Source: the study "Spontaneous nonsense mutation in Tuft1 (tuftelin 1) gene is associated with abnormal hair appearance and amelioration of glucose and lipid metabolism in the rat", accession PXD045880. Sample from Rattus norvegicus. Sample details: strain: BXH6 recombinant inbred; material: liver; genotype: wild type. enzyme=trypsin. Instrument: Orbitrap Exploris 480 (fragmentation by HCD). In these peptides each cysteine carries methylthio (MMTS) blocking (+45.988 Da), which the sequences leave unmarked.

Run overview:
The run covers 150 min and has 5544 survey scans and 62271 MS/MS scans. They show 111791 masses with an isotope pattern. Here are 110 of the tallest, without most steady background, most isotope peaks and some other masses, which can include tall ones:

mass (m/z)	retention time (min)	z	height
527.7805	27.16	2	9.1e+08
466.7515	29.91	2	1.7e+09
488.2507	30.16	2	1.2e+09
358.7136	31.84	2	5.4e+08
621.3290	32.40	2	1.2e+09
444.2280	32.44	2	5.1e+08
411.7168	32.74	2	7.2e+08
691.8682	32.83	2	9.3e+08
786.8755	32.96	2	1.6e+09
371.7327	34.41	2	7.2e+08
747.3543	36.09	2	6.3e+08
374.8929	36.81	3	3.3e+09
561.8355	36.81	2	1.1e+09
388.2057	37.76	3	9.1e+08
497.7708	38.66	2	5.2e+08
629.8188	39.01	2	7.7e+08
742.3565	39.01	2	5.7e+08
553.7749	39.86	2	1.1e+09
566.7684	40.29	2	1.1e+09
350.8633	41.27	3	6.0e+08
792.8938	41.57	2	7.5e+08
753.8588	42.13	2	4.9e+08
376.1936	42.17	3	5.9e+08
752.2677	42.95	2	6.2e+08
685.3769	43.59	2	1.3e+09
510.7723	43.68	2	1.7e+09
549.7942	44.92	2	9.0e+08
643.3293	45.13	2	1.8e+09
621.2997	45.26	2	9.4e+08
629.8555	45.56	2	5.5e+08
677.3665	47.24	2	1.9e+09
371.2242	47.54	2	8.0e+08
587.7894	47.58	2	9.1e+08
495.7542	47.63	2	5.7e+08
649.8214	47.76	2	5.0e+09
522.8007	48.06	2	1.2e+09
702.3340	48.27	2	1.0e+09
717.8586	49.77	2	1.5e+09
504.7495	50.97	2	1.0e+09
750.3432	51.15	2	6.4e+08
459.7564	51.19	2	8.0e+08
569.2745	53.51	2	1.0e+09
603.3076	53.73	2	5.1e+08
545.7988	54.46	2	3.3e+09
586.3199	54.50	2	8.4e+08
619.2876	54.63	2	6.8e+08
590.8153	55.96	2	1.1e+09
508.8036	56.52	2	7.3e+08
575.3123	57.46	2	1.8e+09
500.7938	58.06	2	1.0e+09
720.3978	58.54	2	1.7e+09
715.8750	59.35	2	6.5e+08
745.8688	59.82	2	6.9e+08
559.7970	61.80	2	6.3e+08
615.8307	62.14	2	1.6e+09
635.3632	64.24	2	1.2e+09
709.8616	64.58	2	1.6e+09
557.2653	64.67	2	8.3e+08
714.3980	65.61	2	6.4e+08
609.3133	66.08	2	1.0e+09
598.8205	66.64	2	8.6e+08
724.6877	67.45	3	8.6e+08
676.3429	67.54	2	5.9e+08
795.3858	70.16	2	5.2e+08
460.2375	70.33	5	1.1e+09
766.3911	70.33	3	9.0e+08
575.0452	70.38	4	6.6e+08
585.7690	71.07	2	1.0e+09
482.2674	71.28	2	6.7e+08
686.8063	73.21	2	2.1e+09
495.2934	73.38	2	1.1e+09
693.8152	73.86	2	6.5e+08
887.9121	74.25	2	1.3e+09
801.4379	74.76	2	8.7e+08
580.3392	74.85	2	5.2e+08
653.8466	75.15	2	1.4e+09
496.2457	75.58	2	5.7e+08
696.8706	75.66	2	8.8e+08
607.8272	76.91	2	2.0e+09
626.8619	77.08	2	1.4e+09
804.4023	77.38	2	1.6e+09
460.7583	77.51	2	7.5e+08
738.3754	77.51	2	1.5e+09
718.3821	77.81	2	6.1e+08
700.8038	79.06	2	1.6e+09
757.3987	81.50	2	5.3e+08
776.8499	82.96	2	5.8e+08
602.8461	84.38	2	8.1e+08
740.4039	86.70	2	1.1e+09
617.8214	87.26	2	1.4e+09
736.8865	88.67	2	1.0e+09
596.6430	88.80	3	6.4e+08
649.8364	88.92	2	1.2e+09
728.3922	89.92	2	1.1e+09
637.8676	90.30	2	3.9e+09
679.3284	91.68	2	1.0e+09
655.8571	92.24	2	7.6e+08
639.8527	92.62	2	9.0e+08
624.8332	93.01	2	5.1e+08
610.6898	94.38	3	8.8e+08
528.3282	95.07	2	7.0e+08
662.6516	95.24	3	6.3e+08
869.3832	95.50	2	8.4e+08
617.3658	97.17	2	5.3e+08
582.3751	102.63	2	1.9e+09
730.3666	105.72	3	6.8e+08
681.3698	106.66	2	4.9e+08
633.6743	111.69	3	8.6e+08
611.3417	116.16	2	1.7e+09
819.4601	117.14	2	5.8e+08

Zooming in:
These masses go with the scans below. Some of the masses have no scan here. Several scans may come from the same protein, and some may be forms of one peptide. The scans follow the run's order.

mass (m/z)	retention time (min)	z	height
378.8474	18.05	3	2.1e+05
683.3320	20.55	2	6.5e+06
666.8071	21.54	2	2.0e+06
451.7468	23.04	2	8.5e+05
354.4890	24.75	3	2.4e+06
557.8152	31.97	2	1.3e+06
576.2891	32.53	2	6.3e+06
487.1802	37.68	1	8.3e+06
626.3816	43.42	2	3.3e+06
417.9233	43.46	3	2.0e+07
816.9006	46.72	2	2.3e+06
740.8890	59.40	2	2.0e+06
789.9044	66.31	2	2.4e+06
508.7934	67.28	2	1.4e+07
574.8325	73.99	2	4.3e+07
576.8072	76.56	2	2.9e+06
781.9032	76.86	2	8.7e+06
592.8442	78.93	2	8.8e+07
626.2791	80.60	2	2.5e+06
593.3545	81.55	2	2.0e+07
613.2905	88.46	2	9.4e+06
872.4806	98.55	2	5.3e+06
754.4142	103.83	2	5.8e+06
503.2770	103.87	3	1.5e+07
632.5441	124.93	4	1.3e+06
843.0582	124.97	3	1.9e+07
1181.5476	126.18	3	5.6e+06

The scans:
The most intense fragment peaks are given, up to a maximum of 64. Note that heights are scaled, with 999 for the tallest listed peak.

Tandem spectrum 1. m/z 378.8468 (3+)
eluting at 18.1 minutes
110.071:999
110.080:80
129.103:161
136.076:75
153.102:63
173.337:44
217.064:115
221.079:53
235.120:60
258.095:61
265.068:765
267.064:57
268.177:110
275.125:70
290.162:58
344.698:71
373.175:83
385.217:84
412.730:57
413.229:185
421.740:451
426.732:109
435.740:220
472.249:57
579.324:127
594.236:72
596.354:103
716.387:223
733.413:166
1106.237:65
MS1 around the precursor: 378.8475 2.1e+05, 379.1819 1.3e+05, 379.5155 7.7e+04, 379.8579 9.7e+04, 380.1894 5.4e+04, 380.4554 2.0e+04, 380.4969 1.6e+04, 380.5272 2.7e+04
First choice: KRVPDHHPC
P(correct): 90%
Other candidates: none close
From: T-complex protein 1 subunit beta (Cct2, Q5XIM9)
Assignments: 110.071 [imm. H] | 235.120 [int HP] | 265.068 [y2] | 268.177 [b2-NH3] | 275.125 [int HH] | 290.162 [b5-NH3++] | 373.175 [p-NH3+++] | 426.732 [b7-H2O++] | 435.740 [b7++] | 579.324 [b5-NH3] | 596.354 [b5] | 716.387 [b6-NH3] | 733.413 [b6]

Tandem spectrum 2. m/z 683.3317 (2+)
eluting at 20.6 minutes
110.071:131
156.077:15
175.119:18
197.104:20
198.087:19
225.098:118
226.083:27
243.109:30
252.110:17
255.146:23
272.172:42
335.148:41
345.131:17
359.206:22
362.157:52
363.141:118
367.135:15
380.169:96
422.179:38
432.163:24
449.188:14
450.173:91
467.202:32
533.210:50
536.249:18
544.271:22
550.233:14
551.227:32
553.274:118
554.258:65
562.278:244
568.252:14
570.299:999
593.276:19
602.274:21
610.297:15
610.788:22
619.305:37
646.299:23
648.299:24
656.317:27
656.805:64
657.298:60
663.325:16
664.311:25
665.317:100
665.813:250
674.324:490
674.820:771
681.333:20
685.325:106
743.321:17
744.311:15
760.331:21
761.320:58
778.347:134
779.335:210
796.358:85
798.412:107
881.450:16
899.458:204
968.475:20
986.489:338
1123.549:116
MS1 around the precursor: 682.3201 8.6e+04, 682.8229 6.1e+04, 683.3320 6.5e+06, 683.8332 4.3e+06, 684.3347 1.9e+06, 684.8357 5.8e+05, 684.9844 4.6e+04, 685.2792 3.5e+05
First choice: QNHSTLDPNSPR
P(correct): 99%
Other candidates: none close
From: Cytochrome P450 2A1 (Cyp2a1, P11711) (or a close relative)
Assignments: 110.071 [imm. H] | 175.119 [y1] | 225.098 [b2-H2O] | 226.083 [b2-NH3] | 243.109 [b2] | 252.110 [int NH] | 255.146 [y2-NH3] | 272.172 [y2] | 359.206 [y3] | 362.157 [b3-H2O] | 363.141 [b3-NH3] | 380.169 [b3] | 449.188 [b4-H2O] | 450.173 [b4-NH3] | 467.202 [b4] | 550.233 [b5-H2O] | 551.227 [b5-NH3] | 553.274 [y5-NH3] | 562.278 [y10++] | 568.252 [b5] | 570.299 [y5] | 610.297 [y11-H2O++] | 610.788 [y11-NH3++] | 619.305 [y11++] | 663.325 [b6-H2O] | 664.311 [b6-NH3] | 674.324 [p-H2O++] | 674.820 [p-NH3++] | 681.333 [b6] | 685.325 [y6] | 778.347 [b7-H2O] | 779.335 [b7-NH3] | 796.358 [b7] | 798.412 [y7] | 881.450 [y8-H2O] | 899.458 [y8] | 968.475 [y9-H2O] | 986.489 [y9] | 1123.549 [y10]

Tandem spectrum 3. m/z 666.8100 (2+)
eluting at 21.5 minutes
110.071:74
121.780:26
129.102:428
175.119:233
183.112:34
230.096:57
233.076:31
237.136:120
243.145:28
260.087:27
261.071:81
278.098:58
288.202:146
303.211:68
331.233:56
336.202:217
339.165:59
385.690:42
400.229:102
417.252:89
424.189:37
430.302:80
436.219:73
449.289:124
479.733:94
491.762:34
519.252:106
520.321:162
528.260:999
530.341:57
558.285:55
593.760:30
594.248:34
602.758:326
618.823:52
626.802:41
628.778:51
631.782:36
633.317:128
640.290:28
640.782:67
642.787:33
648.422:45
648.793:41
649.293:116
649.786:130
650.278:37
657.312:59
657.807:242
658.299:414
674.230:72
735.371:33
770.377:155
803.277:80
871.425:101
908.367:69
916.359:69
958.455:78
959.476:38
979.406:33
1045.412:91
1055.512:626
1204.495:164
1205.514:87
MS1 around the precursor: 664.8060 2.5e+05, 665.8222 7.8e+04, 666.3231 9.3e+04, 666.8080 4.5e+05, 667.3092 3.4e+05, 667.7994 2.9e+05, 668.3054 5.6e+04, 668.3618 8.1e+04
First choice: KCPSTHSEELR
P(correct): 99%
Other candidates: none close
From: Glutamate--cysteine ligase regulatory subunit (Gclm, P48508)
Assignments: 110.071 [imm. H] | 175.119 [y1] | 260.087 [b2-H2O] | 261.071 [b2-NH3] | 278.098 [b2] | 288.202 [y2] | 385.690 [y6++] | 417.252 [y3] | 436.219 [y7++] | 479.733 [y8++] | 519.252 [y9-H2O++] | 528.260 [y9++] | 593.760 [y10-H2O++] | 594.248 [y10-NH3++] | 602.758 [y10++] | 633.317 [y5] | 657.807 [p-H2O++] | 658.299 [p-NH3++] | 770.377 [y6] | 871.425 [y7] | 916.359 [b8] | 958.455 [y8] | 1045.412 [b9] | 1055.512 [y9] | 1204.495 [y10]

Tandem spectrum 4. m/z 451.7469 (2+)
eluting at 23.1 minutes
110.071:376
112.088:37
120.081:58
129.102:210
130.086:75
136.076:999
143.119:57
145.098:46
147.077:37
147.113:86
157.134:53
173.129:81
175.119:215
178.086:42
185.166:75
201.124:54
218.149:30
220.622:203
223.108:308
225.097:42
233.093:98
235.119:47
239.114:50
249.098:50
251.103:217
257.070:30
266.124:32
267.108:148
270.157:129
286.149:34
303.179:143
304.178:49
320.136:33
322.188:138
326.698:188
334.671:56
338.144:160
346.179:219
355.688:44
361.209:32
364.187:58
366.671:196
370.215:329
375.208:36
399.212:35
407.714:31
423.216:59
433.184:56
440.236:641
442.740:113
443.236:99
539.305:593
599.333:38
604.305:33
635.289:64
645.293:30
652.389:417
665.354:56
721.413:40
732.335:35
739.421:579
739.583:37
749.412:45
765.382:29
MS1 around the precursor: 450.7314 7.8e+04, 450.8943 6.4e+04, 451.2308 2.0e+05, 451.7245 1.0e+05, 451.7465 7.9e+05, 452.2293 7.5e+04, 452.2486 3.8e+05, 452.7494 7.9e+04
First choice: YSLVHQR
P(correct): 99%
Other candidates: none close
From: FYVE and coiled-coil domain-containing protein 1 (Fyco1, D3Z9D2)
Assignments: 110.071 [imm. H] | 112.088 [imm. R-NH3] | 136.076 [imm. Y] | 173.129 [int SL-CO] | 175.119 [y1] | 201.124 [int SL] | 223.108 [a2] | 233.093 [b2-H2O] | 251.103 [b2] | 266.124 [int HQ] | 270.157 [y4++] | 286.149 [y2-NH3] | 303.179 [y2] | 326.698 [y5++] | 346.179 [b3-H2O] | 355.688 [b6-H2O++] | 361.209 [y6-H2O++] | 364.187 [b3] | 370.215 [y6++] | 440.236 [y3] | 442.740 [p-H2O++] | 443.236 [p-NH3++] | 539.305 [y4] | 652.389 [y5] | 721.413 [y6-H2O] | 739.421 [y6]

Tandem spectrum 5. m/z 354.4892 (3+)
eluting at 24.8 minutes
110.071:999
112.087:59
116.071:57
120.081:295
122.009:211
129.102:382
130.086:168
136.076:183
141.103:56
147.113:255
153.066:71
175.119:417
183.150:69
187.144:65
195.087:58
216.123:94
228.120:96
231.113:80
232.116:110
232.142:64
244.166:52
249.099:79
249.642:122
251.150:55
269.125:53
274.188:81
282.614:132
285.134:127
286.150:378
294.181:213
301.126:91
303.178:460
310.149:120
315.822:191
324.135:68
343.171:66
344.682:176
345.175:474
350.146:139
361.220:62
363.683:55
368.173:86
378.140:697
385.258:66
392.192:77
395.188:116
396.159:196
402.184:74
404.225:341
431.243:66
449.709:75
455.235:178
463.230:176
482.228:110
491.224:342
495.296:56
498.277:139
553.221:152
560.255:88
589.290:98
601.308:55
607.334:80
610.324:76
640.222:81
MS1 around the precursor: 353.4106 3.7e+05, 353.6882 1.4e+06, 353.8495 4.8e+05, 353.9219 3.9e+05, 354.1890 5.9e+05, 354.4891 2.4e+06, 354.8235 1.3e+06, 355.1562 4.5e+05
First choice: EEHLCTQR
P(correct): 99%
Other candidates: none close
From: Tropomyosin alpha-3 chain (Tpm3, Q63610)
Assignments: 110.071 [imm. H] | 112.087 [imm. R-NH3] | 175.119 [y1] | 286.150 [y2-NH3] | 303.178 [y2] | 378.140 [b3-H2O] | 402.184 [y6++] | 404.225 [y3] | 491.224 [b4-H2O] | 553.221 [y4] | 640.222 [b5-H2O]

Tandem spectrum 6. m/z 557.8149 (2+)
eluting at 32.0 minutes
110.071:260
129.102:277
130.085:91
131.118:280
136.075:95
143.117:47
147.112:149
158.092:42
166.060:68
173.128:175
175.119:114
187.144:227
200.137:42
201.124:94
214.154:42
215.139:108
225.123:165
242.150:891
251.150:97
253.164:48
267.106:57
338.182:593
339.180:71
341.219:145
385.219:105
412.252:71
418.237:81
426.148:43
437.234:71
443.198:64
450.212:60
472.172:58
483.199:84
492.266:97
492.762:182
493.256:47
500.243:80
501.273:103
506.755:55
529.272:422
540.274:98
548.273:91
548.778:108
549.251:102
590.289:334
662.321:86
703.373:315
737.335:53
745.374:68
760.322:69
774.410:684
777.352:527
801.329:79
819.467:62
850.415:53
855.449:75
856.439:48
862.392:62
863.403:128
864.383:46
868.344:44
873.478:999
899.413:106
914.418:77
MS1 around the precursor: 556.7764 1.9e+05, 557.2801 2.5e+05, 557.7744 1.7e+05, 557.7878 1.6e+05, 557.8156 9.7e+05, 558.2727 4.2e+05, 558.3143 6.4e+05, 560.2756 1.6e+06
First choice: LQVALGDRDK
P(correct): 99%
Other candidates: none close
From: FYVE and coiled-coil domain-containing protein 1 (Fyco1, D3Z9D2)
Assignments: 129.102 [y1-H2O] | 130.085 [y1-NH3] | 147.112 [y1] | 214.154 [a2] | 225.123 [b2-NH3] | 242.150 [b2] | 341.219 [b3] | 412.252 [b4] | 418.237 [y3] | 492.266 [y9-H2O++] | 492.762 [y9-NH3++] | 501.273 [y9++] | 590.289 [y5] | 703.373 [y6] | 774.410 [y7] | 873.478 [y8]

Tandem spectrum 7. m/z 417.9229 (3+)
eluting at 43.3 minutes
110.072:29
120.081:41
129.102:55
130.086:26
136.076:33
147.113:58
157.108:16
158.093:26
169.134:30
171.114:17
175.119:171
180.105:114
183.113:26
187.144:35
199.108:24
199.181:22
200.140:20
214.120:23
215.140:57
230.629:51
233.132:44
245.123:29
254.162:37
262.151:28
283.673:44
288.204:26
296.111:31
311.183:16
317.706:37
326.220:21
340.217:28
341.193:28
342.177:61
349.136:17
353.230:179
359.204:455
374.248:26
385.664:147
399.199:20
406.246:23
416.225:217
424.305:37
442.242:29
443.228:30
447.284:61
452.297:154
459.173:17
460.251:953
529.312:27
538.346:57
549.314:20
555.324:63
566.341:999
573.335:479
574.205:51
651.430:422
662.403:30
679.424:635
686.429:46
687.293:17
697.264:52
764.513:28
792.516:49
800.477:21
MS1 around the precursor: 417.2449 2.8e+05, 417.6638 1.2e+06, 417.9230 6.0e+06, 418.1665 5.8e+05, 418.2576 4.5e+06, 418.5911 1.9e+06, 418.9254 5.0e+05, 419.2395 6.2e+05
First choice: RPVVNIITPSR
P(correct): 99%
Other candidates: none close
From: Kynureninase (Kynu, P70712)
Assignments: 157.108 [y1-H2O] | 158.093 [y1-NH3] | 171.114 [int TP-CO] | 175.119 [y1] | 180.105 [y3++] | 187.144 [int IT-CO] | 199.108 [int TP] | 214.120 [int VN] | 215.140 [int IT] | 230.629 [y4++] | 245.123 [y2-NH3] | 254.162 [b2] | 262.151 [y2] | 283.673 [b5++] | 340.217 [b6++] | 341.193 [y3-H2O] | 342.177 [y3-NH3] | 353.230 [b3] | 359.204 [y3] | 424.305 [a4] | 442.242 [y4-H2O] | 443.228 [y4-NH3] | 447.284 [b8++] | 452.297 [b4] | 460.251 [y4] | 538.346 [a5] | 549.314 [b5-NH3] | 555.324 [y5-H2O] | 566.341 [b5] | 573.335 [y5] | 651.430 [a6] | 662.403 [b6-NH3] | 679.424 [b6] | 764.513 [a7] | 792.516 [b7]

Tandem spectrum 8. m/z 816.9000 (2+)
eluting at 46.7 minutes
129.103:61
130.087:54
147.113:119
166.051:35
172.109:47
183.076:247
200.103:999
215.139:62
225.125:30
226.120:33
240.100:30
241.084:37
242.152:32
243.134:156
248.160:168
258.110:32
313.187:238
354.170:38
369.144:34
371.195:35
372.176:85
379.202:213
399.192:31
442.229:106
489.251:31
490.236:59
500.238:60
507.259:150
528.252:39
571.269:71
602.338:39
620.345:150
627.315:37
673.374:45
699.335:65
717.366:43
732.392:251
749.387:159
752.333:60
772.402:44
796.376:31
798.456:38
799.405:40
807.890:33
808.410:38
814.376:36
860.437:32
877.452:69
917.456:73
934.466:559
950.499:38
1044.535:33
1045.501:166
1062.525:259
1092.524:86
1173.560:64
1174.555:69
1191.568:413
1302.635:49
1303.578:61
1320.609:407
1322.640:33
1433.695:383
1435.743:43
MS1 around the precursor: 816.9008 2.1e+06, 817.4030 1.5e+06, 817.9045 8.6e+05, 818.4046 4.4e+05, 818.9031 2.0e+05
First choice: AQLEEQGQELQMTK
P(correct): 99%
Other candidates: none close
From: FYVE and coiled-coil domain-containing protein 1 (Fyco1, D3Z9D2)
Assignments: 129.103 [y1-H2O] | 130.087 [y1-NH3] | 147.113 [y1] | 172.109 [a2] | 183.076 [b2-NH3] | 200.103 [b2] | 215.139 [int LE-CO] | 225.125 [int LE-H2O] | 240.100 [int EQ-H2O] | 242.152 [int QL] | 243.134 [int LE] | 248.160 [y2] | 258.110 [int EQ] | 313.187 [b3] | 371.195 [int QLE] | 372.176 [int LEE] | 379.202 [y3] | 442.229 [b4] | 489.251 [y4-H2O] | 490.236 [y4-NH3] | 500.238 [int QLEE] | 507.259 [y4] | 571.269 [b5] | 602.338 [y5-H2O] | 620.345 [y5] | 699.335 [b6] | 749.387 [y6] | 807.890 [p-H2O++] | 877.452 [y7] | 934.466 [y8] | 1045.501 [y9-NH3] | 1062.525 [y9] | 1173.560 [y10-H2O] | 1174.555 [y10-H2O iso1] | 1191.568 [y10] | 1303.578 [y11-NH3] | 1320.609 [y11] | 1433.695 [y12]

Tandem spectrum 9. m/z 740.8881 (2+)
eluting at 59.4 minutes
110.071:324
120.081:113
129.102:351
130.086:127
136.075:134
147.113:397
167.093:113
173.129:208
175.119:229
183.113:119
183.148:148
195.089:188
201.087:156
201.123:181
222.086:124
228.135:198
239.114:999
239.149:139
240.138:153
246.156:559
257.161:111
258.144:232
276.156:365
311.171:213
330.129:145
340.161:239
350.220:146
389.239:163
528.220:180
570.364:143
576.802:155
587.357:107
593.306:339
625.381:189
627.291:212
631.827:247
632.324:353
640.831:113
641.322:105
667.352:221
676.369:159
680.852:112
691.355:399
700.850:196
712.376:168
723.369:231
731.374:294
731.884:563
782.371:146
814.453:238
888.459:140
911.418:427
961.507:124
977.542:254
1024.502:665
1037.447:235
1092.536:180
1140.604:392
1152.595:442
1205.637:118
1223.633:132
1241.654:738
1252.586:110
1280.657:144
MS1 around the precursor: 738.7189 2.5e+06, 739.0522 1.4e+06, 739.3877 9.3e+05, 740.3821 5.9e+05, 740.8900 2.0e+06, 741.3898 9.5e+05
First choice: VTQKLEDFMIEK
P(correct): 99%
Other candidates: none close
From: Cytochrome P450 2A1 (Cyp2a1, P11711) (or a close relative)
Assignments: 120.081 [imm. F] | 129.102 [y1-H2O] | 130.086 [y1-NH3] | 147.113 [y1] | 173.129 [a2] | 183.113 [b2-H2O] | 201.123 [b2] | 257.161 [int QK] | 258.144 [y2-H2O] | 276.156 [y2] | 311.171 [b3-H2O] | 389.239 [y3] | 570.364 [b5] | 576.802 [y9++] | 631.827 [y10-H2O++] | 632.324 [y10-NH3++] | 640.831 [y10++] | 667.352 [y5] | 691.355 [y11++] | 731.884 [p-H2O++] | 782.371 [y6] | 911.418 [y7] | 961.507 [b8] | 1024.502 [y8] | 1092.536 [b9] | 1152.595 [y9] | 1280.657 [y10]

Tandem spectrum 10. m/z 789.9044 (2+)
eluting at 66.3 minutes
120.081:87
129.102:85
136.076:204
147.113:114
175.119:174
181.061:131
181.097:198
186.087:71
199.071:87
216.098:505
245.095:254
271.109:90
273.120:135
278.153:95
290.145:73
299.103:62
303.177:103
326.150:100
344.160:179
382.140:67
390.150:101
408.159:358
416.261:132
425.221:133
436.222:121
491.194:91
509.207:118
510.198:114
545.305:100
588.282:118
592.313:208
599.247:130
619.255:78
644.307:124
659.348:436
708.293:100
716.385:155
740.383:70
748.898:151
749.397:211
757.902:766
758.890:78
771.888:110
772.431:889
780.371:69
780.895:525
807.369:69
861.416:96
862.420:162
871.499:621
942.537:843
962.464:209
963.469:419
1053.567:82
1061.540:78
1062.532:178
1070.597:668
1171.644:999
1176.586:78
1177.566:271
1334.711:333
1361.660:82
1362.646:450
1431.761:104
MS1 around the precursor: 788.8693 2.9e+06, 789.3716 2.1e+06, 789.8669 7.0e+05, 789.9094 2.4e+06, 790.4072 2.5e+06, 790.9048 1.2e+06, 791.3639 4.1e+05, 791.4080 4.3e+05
First choice: M[+15.9949]PYTQAVINEIQR
P(correct): 99%
Other candidates: none close
From: Cytochrome P450 2A1 (Cyp2a1, P11711) (or a close relative)
Assignments: 136.076 [imm. Y] | 175.119 [y1] | 181.097 [b2-CH4SO] | 245.095 [b2] | 303.177 [y2] | 344.160 [b3-CH4SO] | 390.150 [b3-H2O] | 408.159 [b3] | 416.261 [y3] | 491.194 [b4-H2O] | 509.207 [b4] | 545.305 [y4] | 619.255 [b5-H2O] | 644.307 [b6-CH4SO] | 659.348 [y5] | 716.385 [y12++] | 757.902 [p-CH4SO++] | 772.431 [y6] | 780.895 [p-H2O++] | 807.369 [b7] | 871.499 [y7] | 942.537 [y8] | 1053.567 [y9-NH3] | 1070.597 [y9] | 1171.644 [y10] | 1334.711 [y11] | 1431.761 [y12]

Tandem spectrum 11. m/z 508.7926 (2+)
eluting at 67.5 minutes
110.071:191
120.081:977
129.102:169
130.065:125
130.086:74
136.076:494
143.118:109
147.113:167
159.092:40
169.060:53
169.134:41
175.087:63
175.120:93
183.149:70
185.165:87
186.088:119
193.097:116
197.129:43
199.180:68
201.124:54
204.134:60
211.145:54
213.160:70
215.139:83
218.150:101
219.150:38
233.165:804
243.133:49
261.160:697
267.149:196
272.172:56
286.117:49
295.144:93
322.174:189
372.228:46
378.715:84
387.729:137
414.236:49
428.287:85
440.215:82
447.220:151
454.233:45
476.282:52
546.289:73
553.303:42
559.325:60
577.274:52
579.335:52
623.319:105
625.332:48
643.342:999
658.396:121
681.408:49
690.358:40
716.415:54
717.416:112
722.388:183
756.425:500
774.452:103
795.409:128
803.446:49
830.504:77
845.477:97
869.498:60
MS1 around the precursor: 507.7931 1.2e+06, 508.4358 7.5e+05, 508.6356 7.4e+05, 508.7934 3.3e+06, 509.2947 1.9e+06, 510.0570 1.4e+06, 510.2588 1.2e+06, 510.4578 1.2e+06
First choice: FLLPVNEGK
P(correct): 99%
Other candidates: none close
From: Ribosome maturation protein SBDS (Sbds, Q5RK30)
Assignments: 120.081 [imm. F] | 129.102 [y1-H2O] | 130.086 [y1-NH3] | 147.113 [y1] | 169.134 [int PV-CO] | 183.149 [int LP-CO] | 197.129 [int PV] | 204.134 [y2] | 211.145 [int LP] | 233.165 [a2] | 261.160 [b2] | 322.174 [y6++] | 378.715 [y7++] | 440.215 [int PVNE] | 447.220 [y4] | 546.289 [y5] | 625.332 [y6-H2O] | 643.342 [y6] | 756.425 [y7]

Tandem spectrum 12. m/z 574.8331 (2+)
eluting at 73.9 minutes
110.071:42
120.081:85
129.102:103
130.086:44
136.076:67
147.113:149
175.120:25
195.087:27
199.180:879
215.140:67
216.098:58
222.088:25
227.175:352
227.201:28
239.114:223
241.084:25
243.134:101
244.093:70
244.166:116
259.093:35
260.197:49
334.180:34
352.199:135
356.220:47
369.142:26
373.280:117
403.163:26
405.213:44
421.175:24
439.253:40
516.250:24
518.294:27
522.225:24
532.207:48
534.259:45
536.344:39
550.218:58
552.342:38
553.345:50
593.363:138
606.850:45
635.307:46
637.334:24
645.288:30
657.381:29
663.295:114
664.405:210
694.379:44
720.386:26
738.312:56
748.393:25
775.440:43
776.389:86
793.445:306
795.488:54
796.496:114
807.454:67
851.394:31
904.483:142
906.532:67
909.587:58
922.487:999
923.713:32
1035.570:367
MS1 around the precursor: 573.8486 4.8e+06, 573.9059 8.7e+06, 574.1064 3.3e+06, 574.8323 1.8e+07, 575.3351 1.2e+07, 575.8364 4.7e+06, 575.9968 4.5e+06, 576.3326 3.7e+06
First choice: ILEEAGYLIK
P(correct): 99%
Other candidates: none close
From: Cytochrome P450 2A1 (Cyp2a1, P11711) (or a close relative)
Assignments: 129.102 [y1-H2O] | 130.086 [y1-NH3] | 136.076 [imm. Y] | 147.113 [y1] | 199.180 [a2] | 215.140 [int LE-CO] | 227.175 [b2] | 241.084 [int EE-H2O] | 243.134 [int LE] | 259.093 [int EE] | 260.197 [y2] | 356.220 [b3] | 373.280 [y3] | 405.213 [int AGYL] | 421.175 [int EAGY] | 518.294 [y9++] | 536.344 [y4] | 593.363 [y5] | 664.405 [y6] | 748.393 [a7] | 775.440 [y7-H2O] | 776.389 [b7] | 793.445 [y7] | 904.483 [y8-H2O] | 922.487 [y8] | 1035.570 [y9]

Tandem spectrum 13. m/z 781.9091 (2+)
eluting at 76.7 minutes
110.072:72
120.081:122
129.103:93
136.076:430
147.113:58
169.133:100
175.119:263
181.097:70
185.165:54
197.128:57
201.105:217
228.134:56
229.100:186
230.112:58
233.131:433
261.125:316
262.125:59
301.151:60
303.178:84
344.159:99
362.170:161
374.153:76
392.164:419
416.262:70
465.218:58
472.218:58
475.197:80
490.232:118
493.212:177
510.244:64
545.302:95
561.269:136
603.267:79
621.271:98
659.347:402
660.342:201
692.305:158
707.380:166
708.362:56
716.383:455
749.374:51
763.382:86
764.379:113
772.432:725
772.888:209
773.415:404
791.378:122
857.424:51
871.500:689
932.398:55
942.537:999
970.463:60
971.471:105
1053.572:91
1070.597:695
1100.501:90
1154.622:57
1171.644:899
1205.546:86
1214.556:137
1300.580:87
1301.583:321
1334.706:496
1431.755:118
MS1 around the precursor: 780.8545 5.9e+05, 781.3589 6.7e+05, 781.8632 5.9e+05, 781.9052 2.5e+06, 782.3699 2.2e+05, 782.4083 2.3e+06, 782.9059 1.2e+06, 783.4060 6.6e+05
Compared with scan 10, this peptide measures about 15.99 Da lighter. The peaks in common include that scan's y6, y7, y8, y9, y10, y11, y12 and y12++. Shifted by that mass: that scan's b2 to 229.100, b3 to 392.164, b4 to 493.212, b7 to 791.378.
First choice: MPYTQAVINEIQR
P(correct): 99%
Other candidates: none close
From: Cytochrome P450 2A1 (Cyp2a1, P11711) (or a close relative)
Assignments: 136.076 [imm. Y] | 175.119 [y1] | 201.105 [a2] | 228.134 [int IN] | 229.100 [b2] | 230.112 [int TQ] | 233.131 [int PY-CO] | 261.125 [int PY] | 301.151 [int TQA] | 303.178 [y2] | 344.159 [int PYT-H2O] | 362.170 [int PYT] | 374.153 [b3-H2O] | 392.164 [b3] | 416.262 [y3] | 465.218 [a4] | 475.197 [b4-H2O] | 490.232 [int PYTQ] | 493.212 [b4] | 545.302 [y4] | 561.269 [int PYTQA] | 621.271 [b5] | 659.347 [y5] | 692.305 [b6] | 707.380 [y12-H2O++] | 716.383 [y12++] | 763.382 [a7] | 772.432 [y6] | 791.378 [b7] | 871.500 [y7] | 942.537 [y8] | 1053.572 [y9-NH3] | 1070.597 [y9] | 1154.622 [y10-NH3] | 1171.644 [y10] | 1334.706 [y11] | 1431.755 [y12]

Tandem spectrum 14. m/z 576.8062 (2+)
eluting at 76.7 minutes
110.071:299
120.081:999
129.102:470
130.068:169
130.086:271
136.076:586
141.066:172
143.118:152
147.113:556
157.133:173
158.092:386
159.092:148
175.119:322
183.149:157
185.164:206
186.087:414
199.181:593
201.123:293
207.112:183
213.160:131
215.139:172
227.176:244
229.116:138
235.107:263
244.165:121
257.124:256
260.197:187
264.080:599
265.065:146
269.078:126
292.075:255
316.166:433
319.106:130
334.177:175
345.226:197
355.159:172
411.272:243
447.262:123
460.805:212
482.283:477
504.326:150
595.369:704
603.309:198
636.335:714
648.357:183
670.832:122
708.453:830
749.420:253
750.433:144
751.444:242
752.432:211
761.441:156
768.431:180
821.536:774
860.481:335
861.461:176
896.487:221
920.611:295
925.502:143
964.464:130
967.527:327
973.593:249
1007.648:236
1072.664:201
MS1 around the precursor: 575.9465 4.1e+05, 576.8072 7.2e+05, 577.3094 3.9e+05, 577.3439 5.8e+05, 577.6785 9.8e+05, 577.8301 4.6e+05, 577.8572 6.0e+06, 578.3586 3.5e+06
First choice: NAAFLPFSTGK
P(correct): 99%
Other candidates: none close
From: Cytochrome P450 2A1 (Cyp2a1, P11711)
Assignments: 120.081 [imm. F] | 129.102 [y1-H2O] | 130.086 [y1-NH3] | 147.113 [y1] | 158.092 [a2] | 186.087 [b2] | 257.124 [b3] | 636.335 [y6] | 749.420 [y7] | 896.487 [y8] | 967.527 [y9]

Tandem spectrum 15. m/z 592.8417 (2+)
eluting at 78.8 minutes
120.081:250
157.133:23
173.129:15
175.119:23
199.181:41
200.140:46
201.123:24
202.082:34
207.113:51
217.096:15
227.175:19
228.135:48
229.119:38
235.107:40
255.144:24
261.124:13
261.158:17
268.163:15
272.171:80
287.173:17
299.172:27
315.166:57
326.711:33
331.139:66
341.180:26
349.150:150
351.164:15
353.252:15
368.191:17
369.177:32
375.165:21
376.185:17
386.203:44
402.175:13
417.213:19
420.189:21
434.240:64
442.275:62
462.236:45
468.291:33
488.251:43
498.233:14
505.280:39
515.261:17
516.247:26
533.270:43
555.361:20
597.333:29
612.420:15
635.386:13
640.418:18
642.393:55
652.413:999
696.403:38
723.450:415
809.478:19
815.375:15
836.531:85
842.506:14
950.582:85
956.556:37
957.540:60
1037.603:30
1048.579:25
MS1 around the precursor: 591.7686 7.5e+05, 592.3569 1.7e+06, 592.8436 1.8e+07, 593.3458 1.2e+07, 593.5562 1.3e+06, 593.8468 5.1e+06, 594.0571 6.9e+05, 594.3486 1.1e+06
First choice: FSNLAPLGIPR
P(correct): 99%
Other candidates: none close
From: Cytochrome P450 2A1 (Cyp2a1, P11711) (or a close relative)
Assignments: 120.081 [imm. F] | 175.119 [y1] | 200.140 [int NL-CO] | 202.082 [int SN] | 207.113 [a2] | 217.096 [b2-H2O] | 228.135 [int NL] | 235.107 [b2] | 255.144 [y2-NH3] | 268.163 [int PLG] | 272.171 [y2] | 299.172 [int NLA] | 315.166 [int SNL] | 326.711 [y6++] | 331.139 [b3-H2O] | 349.150 [b3] | 386.203 [int SNLA] | 434.240 [a4] | 442.275 [y4] | 462.236 [b4] | 505.280 [a5] | 515.261 [b5-H2O] | 516.247 [b5-NH3] | 533.270 [b5] | 555.361 [y5] | 635.386 [y6-NH3] | 652.413 [y6] | 723.450 [y7] | 836.531 [y8] | 950.582 [y9] | 1037.603 [y10]

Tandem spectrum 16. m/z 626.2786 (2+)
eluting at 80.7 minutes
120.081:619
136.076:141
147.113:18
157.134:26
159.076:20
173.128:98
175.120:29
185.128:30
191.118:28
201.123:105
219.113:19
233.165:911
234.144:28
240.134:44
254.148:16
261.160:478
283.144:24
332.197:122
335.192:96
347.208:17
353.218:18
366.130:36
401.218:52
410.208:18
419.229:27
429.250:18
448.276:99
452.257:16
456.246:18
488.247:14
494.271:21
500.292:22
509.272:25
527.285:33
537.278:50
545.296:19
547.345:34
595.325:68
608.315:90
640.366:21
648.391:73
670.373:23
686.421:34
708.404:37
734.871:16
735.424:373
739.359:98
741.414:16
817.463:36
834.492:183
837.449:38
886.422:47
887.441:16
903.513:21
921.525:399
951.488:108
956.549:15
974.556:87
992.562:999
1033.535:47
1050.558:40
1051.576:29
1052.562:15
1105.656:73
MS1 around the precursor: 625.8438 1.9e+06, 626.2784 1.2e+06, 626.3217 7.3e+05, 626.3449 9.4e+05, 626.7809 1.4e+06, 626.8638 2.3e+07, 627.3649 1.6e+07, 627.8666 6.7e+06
First choice: SDYFMAFSAGR
P(correct): 98%
Other candidates: none close
From: Cytochrome P450 2C70 (Cyp2c70, P19225)
Assignments: 120.081 [imm. F] | 136.076 [imm. Y] | 175.120 [y1] | 366.130 [b3] | 537.278 [y5] | 608.315 [y6] | 739.359 [y7] | 886.422 [y8]
Likely co-fragmented peptide: FLASVSTVLTSK (2+, m/z 626.86): 147.113 [y1] | 234.144 [y2] | 261.160 [b2] | 332.197 [b3] | 335.192 [y3] | 419.229 [b4] | 448.276 [y4] | 547.345 [y5] | 648.391 [y6] | 735.424 [y7] | 834.492 [y8] | 921.525 [y9] | 992.562 [y10]

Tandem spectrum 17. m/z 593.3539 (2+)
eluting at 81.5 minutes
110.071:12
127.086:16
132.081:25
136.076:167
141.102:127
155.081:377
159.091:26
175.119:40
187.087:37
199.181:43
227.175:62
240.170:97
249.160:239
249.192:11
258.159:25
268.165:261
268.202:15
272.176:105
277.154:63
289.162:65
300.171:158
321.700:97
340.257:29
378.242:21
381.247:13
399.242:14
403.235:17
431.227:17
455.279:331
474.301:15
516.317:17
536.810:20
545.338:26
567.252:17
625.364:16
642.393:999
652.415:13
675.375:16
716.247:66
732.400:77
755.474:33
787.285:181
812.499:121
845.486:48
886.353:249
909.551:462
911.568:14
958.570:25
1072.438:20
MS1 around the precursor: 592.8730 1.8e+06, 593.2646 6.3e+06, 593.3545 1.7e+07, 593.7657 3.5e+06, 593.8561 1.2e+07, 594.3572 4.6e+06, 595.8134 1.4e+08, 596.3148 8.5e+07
First choice: LYPGIPASLVR
P(correct): 99%
Other candidates: none close
From: 60 kDa lysophospholipase (Aspg, O88202)
Assignments: 127.086 [int PG-CO] | 136.076 [imm. Y] | 155.081 [int PG] | 175.119 [y1] | 249.160 [a2] | 268.165 [int PGI] | 277.154 [b2] | 321.700 [y6++] | 378.242 [y7++] | 403.235 [a4] | 431.227 [b4] | 455.279 [y9++] | 474.301 [y4] | 536.810 [y10++] | 545.338 [y5] | 625.364 [y6-NH3] | 642.393 [y6] | 755.474 [y7] | 812.499 [y8] | 909.551 [y9]
Likely co-fragmented peptide: LLLLGSGVGTVR (2+, m/z 592.87): 227.175 [b2] | 340.257 [b3] | 675.375 [y7] | 732.400 [y8] | 845.486 [y9] | 958.570 [y10]

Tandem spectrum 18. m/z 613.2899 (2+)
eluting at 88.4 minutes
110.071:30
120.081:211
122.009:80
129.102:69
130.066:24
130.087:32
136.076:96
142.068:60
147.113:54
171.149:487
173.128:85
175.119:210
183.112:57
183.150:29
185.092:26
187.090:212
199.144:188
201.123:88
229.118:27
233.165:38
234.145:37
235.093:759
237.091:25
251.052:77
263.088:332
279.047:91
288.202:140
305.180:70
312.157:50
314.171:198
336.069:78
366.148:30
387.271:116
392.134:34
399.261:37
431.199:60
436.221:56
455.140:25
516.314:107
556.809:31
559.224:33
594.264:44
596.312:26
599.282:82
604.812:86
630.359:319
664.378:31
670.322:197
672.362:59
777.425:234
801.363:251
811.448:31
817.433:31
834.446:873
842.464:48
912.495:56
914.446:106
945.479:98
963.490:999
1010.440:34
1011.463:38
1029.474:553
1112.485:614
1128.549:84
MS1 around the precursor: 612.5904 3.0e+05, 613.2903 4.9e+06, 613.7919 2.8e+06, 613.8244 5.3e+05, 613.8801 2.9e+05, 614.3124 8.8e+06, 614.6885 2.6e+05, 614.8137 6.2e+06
First choice: LCEGFNEVLR
P(correct): 99%
Other candidates: none close
From: RCG21454 (Zbed5, A6J0P3)
Assignments: 120.081 [imm. F] | 175.119 [y1] | 201.123 [int EV-CO] | 229.118 [int EV] | 235.093 [a2] | 251.052 [int CE-CO] | 263.088 [b2] | 279.047 [int CE] | 288.202 [y2] | 336.069 [int CEG] | 387.271 [y3] | 392.134 [b3] | 516.314 [y4] | 630.359 [y5] | 777.425 [y6] | 834.446 [y7] | 945.479 [y8-H2O] | 963.490 [y8] | 1112.485 [y9]

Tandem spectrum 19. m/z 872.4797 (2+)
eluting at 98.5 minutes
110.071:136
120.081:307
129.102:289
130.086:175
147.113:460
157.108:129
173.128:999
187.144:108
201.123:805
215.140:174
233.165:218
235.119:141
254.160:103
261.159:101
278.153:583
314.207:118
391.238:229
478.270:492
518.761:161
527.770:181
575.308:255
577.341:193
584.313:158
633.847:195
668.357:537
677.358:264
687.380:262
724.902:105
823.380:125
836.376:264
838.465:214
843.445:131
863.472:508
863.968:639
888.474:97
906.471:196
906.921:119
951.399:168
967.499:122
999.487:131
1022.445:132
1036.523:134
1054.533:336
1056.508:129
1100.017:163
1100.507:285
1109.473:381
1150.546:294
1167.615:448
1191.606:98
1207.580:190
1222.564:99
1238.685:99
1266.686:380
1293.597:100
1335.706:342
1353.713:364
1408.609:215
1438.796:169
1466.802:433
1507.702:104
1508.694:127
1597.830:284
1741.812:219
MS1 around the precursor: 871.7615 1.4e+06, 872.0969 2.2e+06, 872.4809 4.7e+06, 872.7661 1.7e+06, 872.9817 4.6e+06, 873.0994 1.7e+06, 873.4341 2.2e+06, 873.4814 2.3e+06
First choice: RPWIIGDESIVSLMK
P(correct): 99%
Other candidates: none close
From: Kynureninase (Kynu, P70712)
Assignments: 129.102 [y1-H2O] | 130.086 [y1-NH3] | 147.113 [y1] | 173.128 [int SI-CO] | 201.123 [int SI] | 254.160 [b2] | 278.153 [y2] | 391.238 [y3] | 478.270 [y4] | 518.761 [b9-H2O++] | 527.770 [b9++] | 575.308 [b10-H2O++] | 577.341 [y5] | 584.313 [b10++] | 633.847 [b11++] | 668.357 [b12-H2O++] | 677.358 [b12++] | 724.902 [b13-H2O++] | 838.465 [b7] | 863.472 [p-H2O++] | 863.968 [p-NH3++] | 967.499 [b8] | 1036.523 [b9-H2O] | 1054.533 [b9] | 1167.615 [b10] | 1238.685 [a11] | 1266.686 [b11] | 1335.706 [b12-H2O] | 1353.713 [b12] | 1466.802 [b13] | 1597.830 [b14]

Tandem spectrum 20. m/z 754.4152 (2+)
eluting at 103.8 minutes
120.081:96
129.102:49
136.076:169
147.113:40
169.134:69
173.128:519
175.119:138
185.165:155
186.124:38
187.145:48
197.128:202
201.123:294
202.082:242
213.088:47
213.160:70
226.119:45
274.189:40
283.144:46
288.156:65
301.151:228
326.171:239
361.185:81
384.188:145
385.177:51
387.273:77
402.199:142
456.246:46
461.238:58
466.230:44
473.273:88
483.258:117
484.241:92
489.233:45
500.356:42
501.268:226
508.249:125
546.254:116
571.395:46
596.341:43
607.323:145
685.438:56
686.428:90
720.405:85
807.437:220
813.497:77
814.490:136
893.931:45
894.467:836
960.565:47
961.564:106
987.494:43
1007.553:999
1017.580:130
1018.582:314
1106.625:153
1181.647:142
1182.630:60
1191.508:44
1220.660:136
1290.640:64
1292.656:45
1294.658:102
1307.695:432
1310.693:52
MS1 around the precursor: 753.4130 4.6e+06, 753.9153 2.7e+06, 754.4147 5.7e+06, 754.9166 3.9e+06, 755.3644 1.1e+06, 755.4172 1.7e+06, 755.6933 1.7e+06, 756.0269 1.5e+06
First choice: TVSNVISSIVFGER
P(correct): 99%
Other candidates: none close
From: Cytochrome P450 2A1 (Cyp2a1, P11711)
Assignments: 120.081 [imm. F] | 173.128 [a2] | 175.119 [y1] | 185.165 [int VI-CO] | 201.123 [b2] | 202.082 [int SN] | 213.160 [int VI] | 288.156 [b3] | 301.151 [int VSN] | 361.185 [y3] | 384.188 [b4-H2O] | 402.199 [b4] | 473.273 [a5] | 483.258 [b5-H2O] | 484.241 [b5-NH3] | 501.268 [b5] | 508.249 [y4] | 596.341 [b6-H2O] | 607.323 [y5] | 720.405 [y6] | 807.437 [y7] | 894.467 [y8] | 1007.553 [y9] | 1106.625 [y10] | 1220.660 [y11] | 1307.695 [y12]

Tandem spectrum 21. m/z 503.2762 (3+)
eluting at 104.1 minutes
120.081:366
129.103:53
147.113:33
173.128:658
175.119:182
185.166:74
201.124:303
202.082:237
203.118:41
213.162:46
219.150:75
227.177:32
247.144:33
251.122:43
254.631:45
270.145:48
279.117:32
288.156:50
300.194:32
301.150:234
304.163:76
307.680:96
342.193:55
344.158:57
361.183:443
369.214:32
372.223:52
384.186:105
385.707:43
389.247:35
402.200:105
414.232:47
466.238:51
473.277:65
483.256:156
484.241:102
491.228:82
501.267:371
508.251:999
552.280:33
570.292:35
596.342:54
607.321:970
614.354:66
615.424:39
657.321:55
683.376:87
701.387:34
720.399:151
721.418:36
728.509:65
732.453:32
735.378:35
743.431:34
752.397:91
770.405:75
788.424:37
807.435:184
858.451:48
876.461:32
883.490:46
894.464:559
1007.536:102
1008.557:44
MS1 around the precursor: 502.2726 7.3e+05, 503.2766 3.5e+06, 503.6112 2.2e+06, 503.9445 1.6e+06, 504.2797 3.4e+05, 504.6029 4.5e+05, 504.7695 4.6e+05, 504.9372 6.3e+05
The same neutral mass as scan 20, in a different charge state and at about the same time. Recurring here: scan 20's b5, y1, y3, y4, y5, y6, y7 and y8.
First choice: TVSNVISSIVFGER
P(correct): 99%
Other candidates: none close
From: Cytochrome P450 2A1 (Cyp2a1, P11711)
Assignments: 120.081 [imm. F] | 173.128 [a2] | 175.119 [y1] | 185.166 [int VI-CO] | 201.124 [b2] | 202.082 [int SN] | 213.162 [int VI] | 219.150 [int VF-CO] | 247.144 [int VF] | 254.631 [y4++] | 270.145 [b3-H2O] | 288.156 [b3] | 300.194 [int VIS] | 301.150 [int VSN] | 304.163 [y2] | 344.158 [y3-NH3] | 361.183 [y3] | 384.186 [b4-H2O] | 402.200 [b4] | 414.232 [int SNVI] | 483.256 [b5-H2O] | 484.241 [b5-NH3] | 491.228 [y4-NH3] | 501.267 [b5] | 508.251 [y4] | 596.342 [b6-H2O] | 607.321 [y5] | 614.354 [b6] | 683.376 [b7-H2O] | 701.387 [b7] | 720.399 [y6] | 770.405 [b8-H2O] | 788.424 [b8] | 807.435 [y7] | 876.461 [y8-H2O] | 883.490 [b9-H2O] | 894.464 [y8]

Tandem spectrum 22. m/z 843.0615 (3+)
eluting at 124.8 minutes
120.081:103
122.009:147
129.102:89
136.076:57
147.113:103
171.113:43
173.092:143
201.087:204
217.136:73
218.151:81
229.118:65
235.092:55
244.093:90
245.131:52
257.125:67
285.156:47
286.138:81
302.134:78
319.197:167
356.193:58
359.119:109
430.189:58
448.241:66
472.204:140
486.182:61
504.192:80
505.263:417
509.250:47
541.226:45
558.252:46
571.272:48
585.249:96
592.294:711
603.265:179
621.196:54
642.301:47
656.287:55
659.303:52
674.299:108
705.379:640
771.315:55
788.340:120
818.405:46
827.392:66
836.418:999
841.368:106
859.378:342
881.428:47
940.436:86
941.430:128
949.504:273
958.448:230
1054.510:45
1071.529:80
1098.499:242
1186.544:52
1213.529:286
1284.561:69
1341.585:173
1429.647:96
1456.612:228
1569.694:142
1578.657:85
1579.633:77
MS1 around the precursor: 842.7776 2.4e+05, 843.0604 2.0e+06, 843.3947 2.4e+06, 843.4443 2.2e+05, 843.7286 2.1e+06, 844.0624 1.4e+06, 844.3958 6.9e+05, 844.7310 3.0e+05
First choice: AETSDVANAVLDGADCIMLSGETAK
P(correct): 90%
Other candidates: none close
From: Pyruvate kinase PKLR (Pklr, P12928)
Assignments: 129.102 [y1-H2O] | 147.113 [y1] | 171.113 [int VA] | 173.092 [a2] | 201.087 [b2] | 217.136 [int IM-CO] | 218.151 [y2] | 229.118 [int LD] | 244.093 [int DGA] | 245.131 [int IM] | 257.125 [int ANA] | 285.156 [int VAN] | 286.138 [int DVA] | 302.134 [b3] | 319.197 [y3] | 356.193 [int VANA] | 359.119 [int DGAD] | 448.241 [y4] | 486.182 [b5-H2O] | 504.192 [b5] | 505.263 [y5] | 585.249 [b6-H2O] | 592.294 [y6] | 603.265 [b6] | 656.287 [b7-H2O] | 674.299 [b7] | 705.379 [y7] | 771.315 [b8-NH3] | 788.340 [b8] | 818.405 [y8-H2O] | 836.418 [y8] | 841.368 [b9-H2O] | 859.378 [b9] | 940.436 [b10-H2O] | 941.430 [b10-NH3] | 949.504 [y9] | 958.448 [b10] | 1054.510 [b11-NH3] | 1071.529 [b11] | 1098.499 [y10] | 1213.529 [y11] | 1284.561 [y12] | 1341.585 [y13] | 1429.647 [b15] | 1456.612 [y14] | 1569.694 [y15]

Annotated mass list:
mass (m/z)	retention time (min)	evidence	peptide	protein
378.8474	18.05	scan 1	KRVPDHHPC	Cct2
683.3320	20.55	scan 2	QNHSTLDPNSPR	Cyp2a1 (or a close relative)
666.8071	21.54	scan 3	KCPSTHSEELR	Gclm
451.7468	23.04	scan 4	YSLVHQR	Fyco1
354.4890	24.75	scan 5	EEHLCTQR	Tpm3
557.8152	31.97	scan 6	LQVALGDRDK	Fyco1
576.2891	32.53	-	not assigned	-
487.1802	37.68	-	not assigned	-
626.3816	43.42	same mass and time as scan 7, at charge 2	RPVVNIITPSR	Kynu
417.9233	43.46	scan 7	RPVVNIITPSR	Kynu
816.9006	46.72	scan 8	AQLEEQGQELQMTK	Fyco1
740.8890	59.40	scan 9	VTQKLEDFMIEK	Cyp2a1 (or a close relative)
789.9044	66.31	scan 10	M[+15.9949]PYTQAVINEIQR	Cyp2a1 (or a close relative)
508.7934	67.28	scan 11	FLLPVNEGK	Sbds
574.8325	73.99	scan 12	ILEEAGYLIK	Cyp2a1 (or a close relative)
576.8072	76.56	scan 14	NAAFLPFSTGK	Cyp2a1
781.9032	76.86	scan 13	MPYTQAVINEIQR	Cyp2a1 (or a close relative)
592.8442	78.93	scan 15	FSNLAPLGIPR	Cyp2a1 (or a close relative)
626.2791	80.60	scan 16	SDYFMAFSAGR	Cyp2c70
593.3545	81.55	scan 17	LYPGIPASLVR	Aspg
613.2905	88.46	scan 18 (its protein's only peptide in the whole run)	LCEGFNEVLR	Zbed5 (rests on one peptide)
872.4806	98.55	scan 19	RPWIIGDESIVSLMK	Kynu
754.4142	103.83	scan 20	TVSNVISSIVFGER	Cyp2a1
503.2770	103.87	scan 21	TVSNVISSIVFGER	Cyp2a1
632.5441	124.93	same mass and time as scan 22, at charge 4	AETSDVANAVLDGADCIMLSGETAK	Pklr
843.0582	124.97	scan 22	AETSDVANAVLDGADCIMLSGETAK	Pklr
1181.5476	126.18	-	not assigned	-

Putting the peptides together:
- Scans 2, 9, 10, 12, 13, 14, 15, 20 and 21: 7 peptides of Cytochrome P450 2A1 (Cyp2a1, P11711). These scans cover residues 148-157, 176-189, 239-250, 253-264, 347-370 and 424-434 of its 492 residues. 5 of the peptides could also come from a close relative.
- Scans 4, 6 and 8: 3 peptides of FYVE and coiled-coil domain-containing protein 1 (Fyco1, D3Z9D2). These scans cover residues 110-116, 772-781 and 1003-1016 of its 1451 residues.
- Scans 7 and 19: 2 peptides of Kynureninase (Kynu, P70712). These scans cover residues 107-121 and 385-395 of its 464 residues.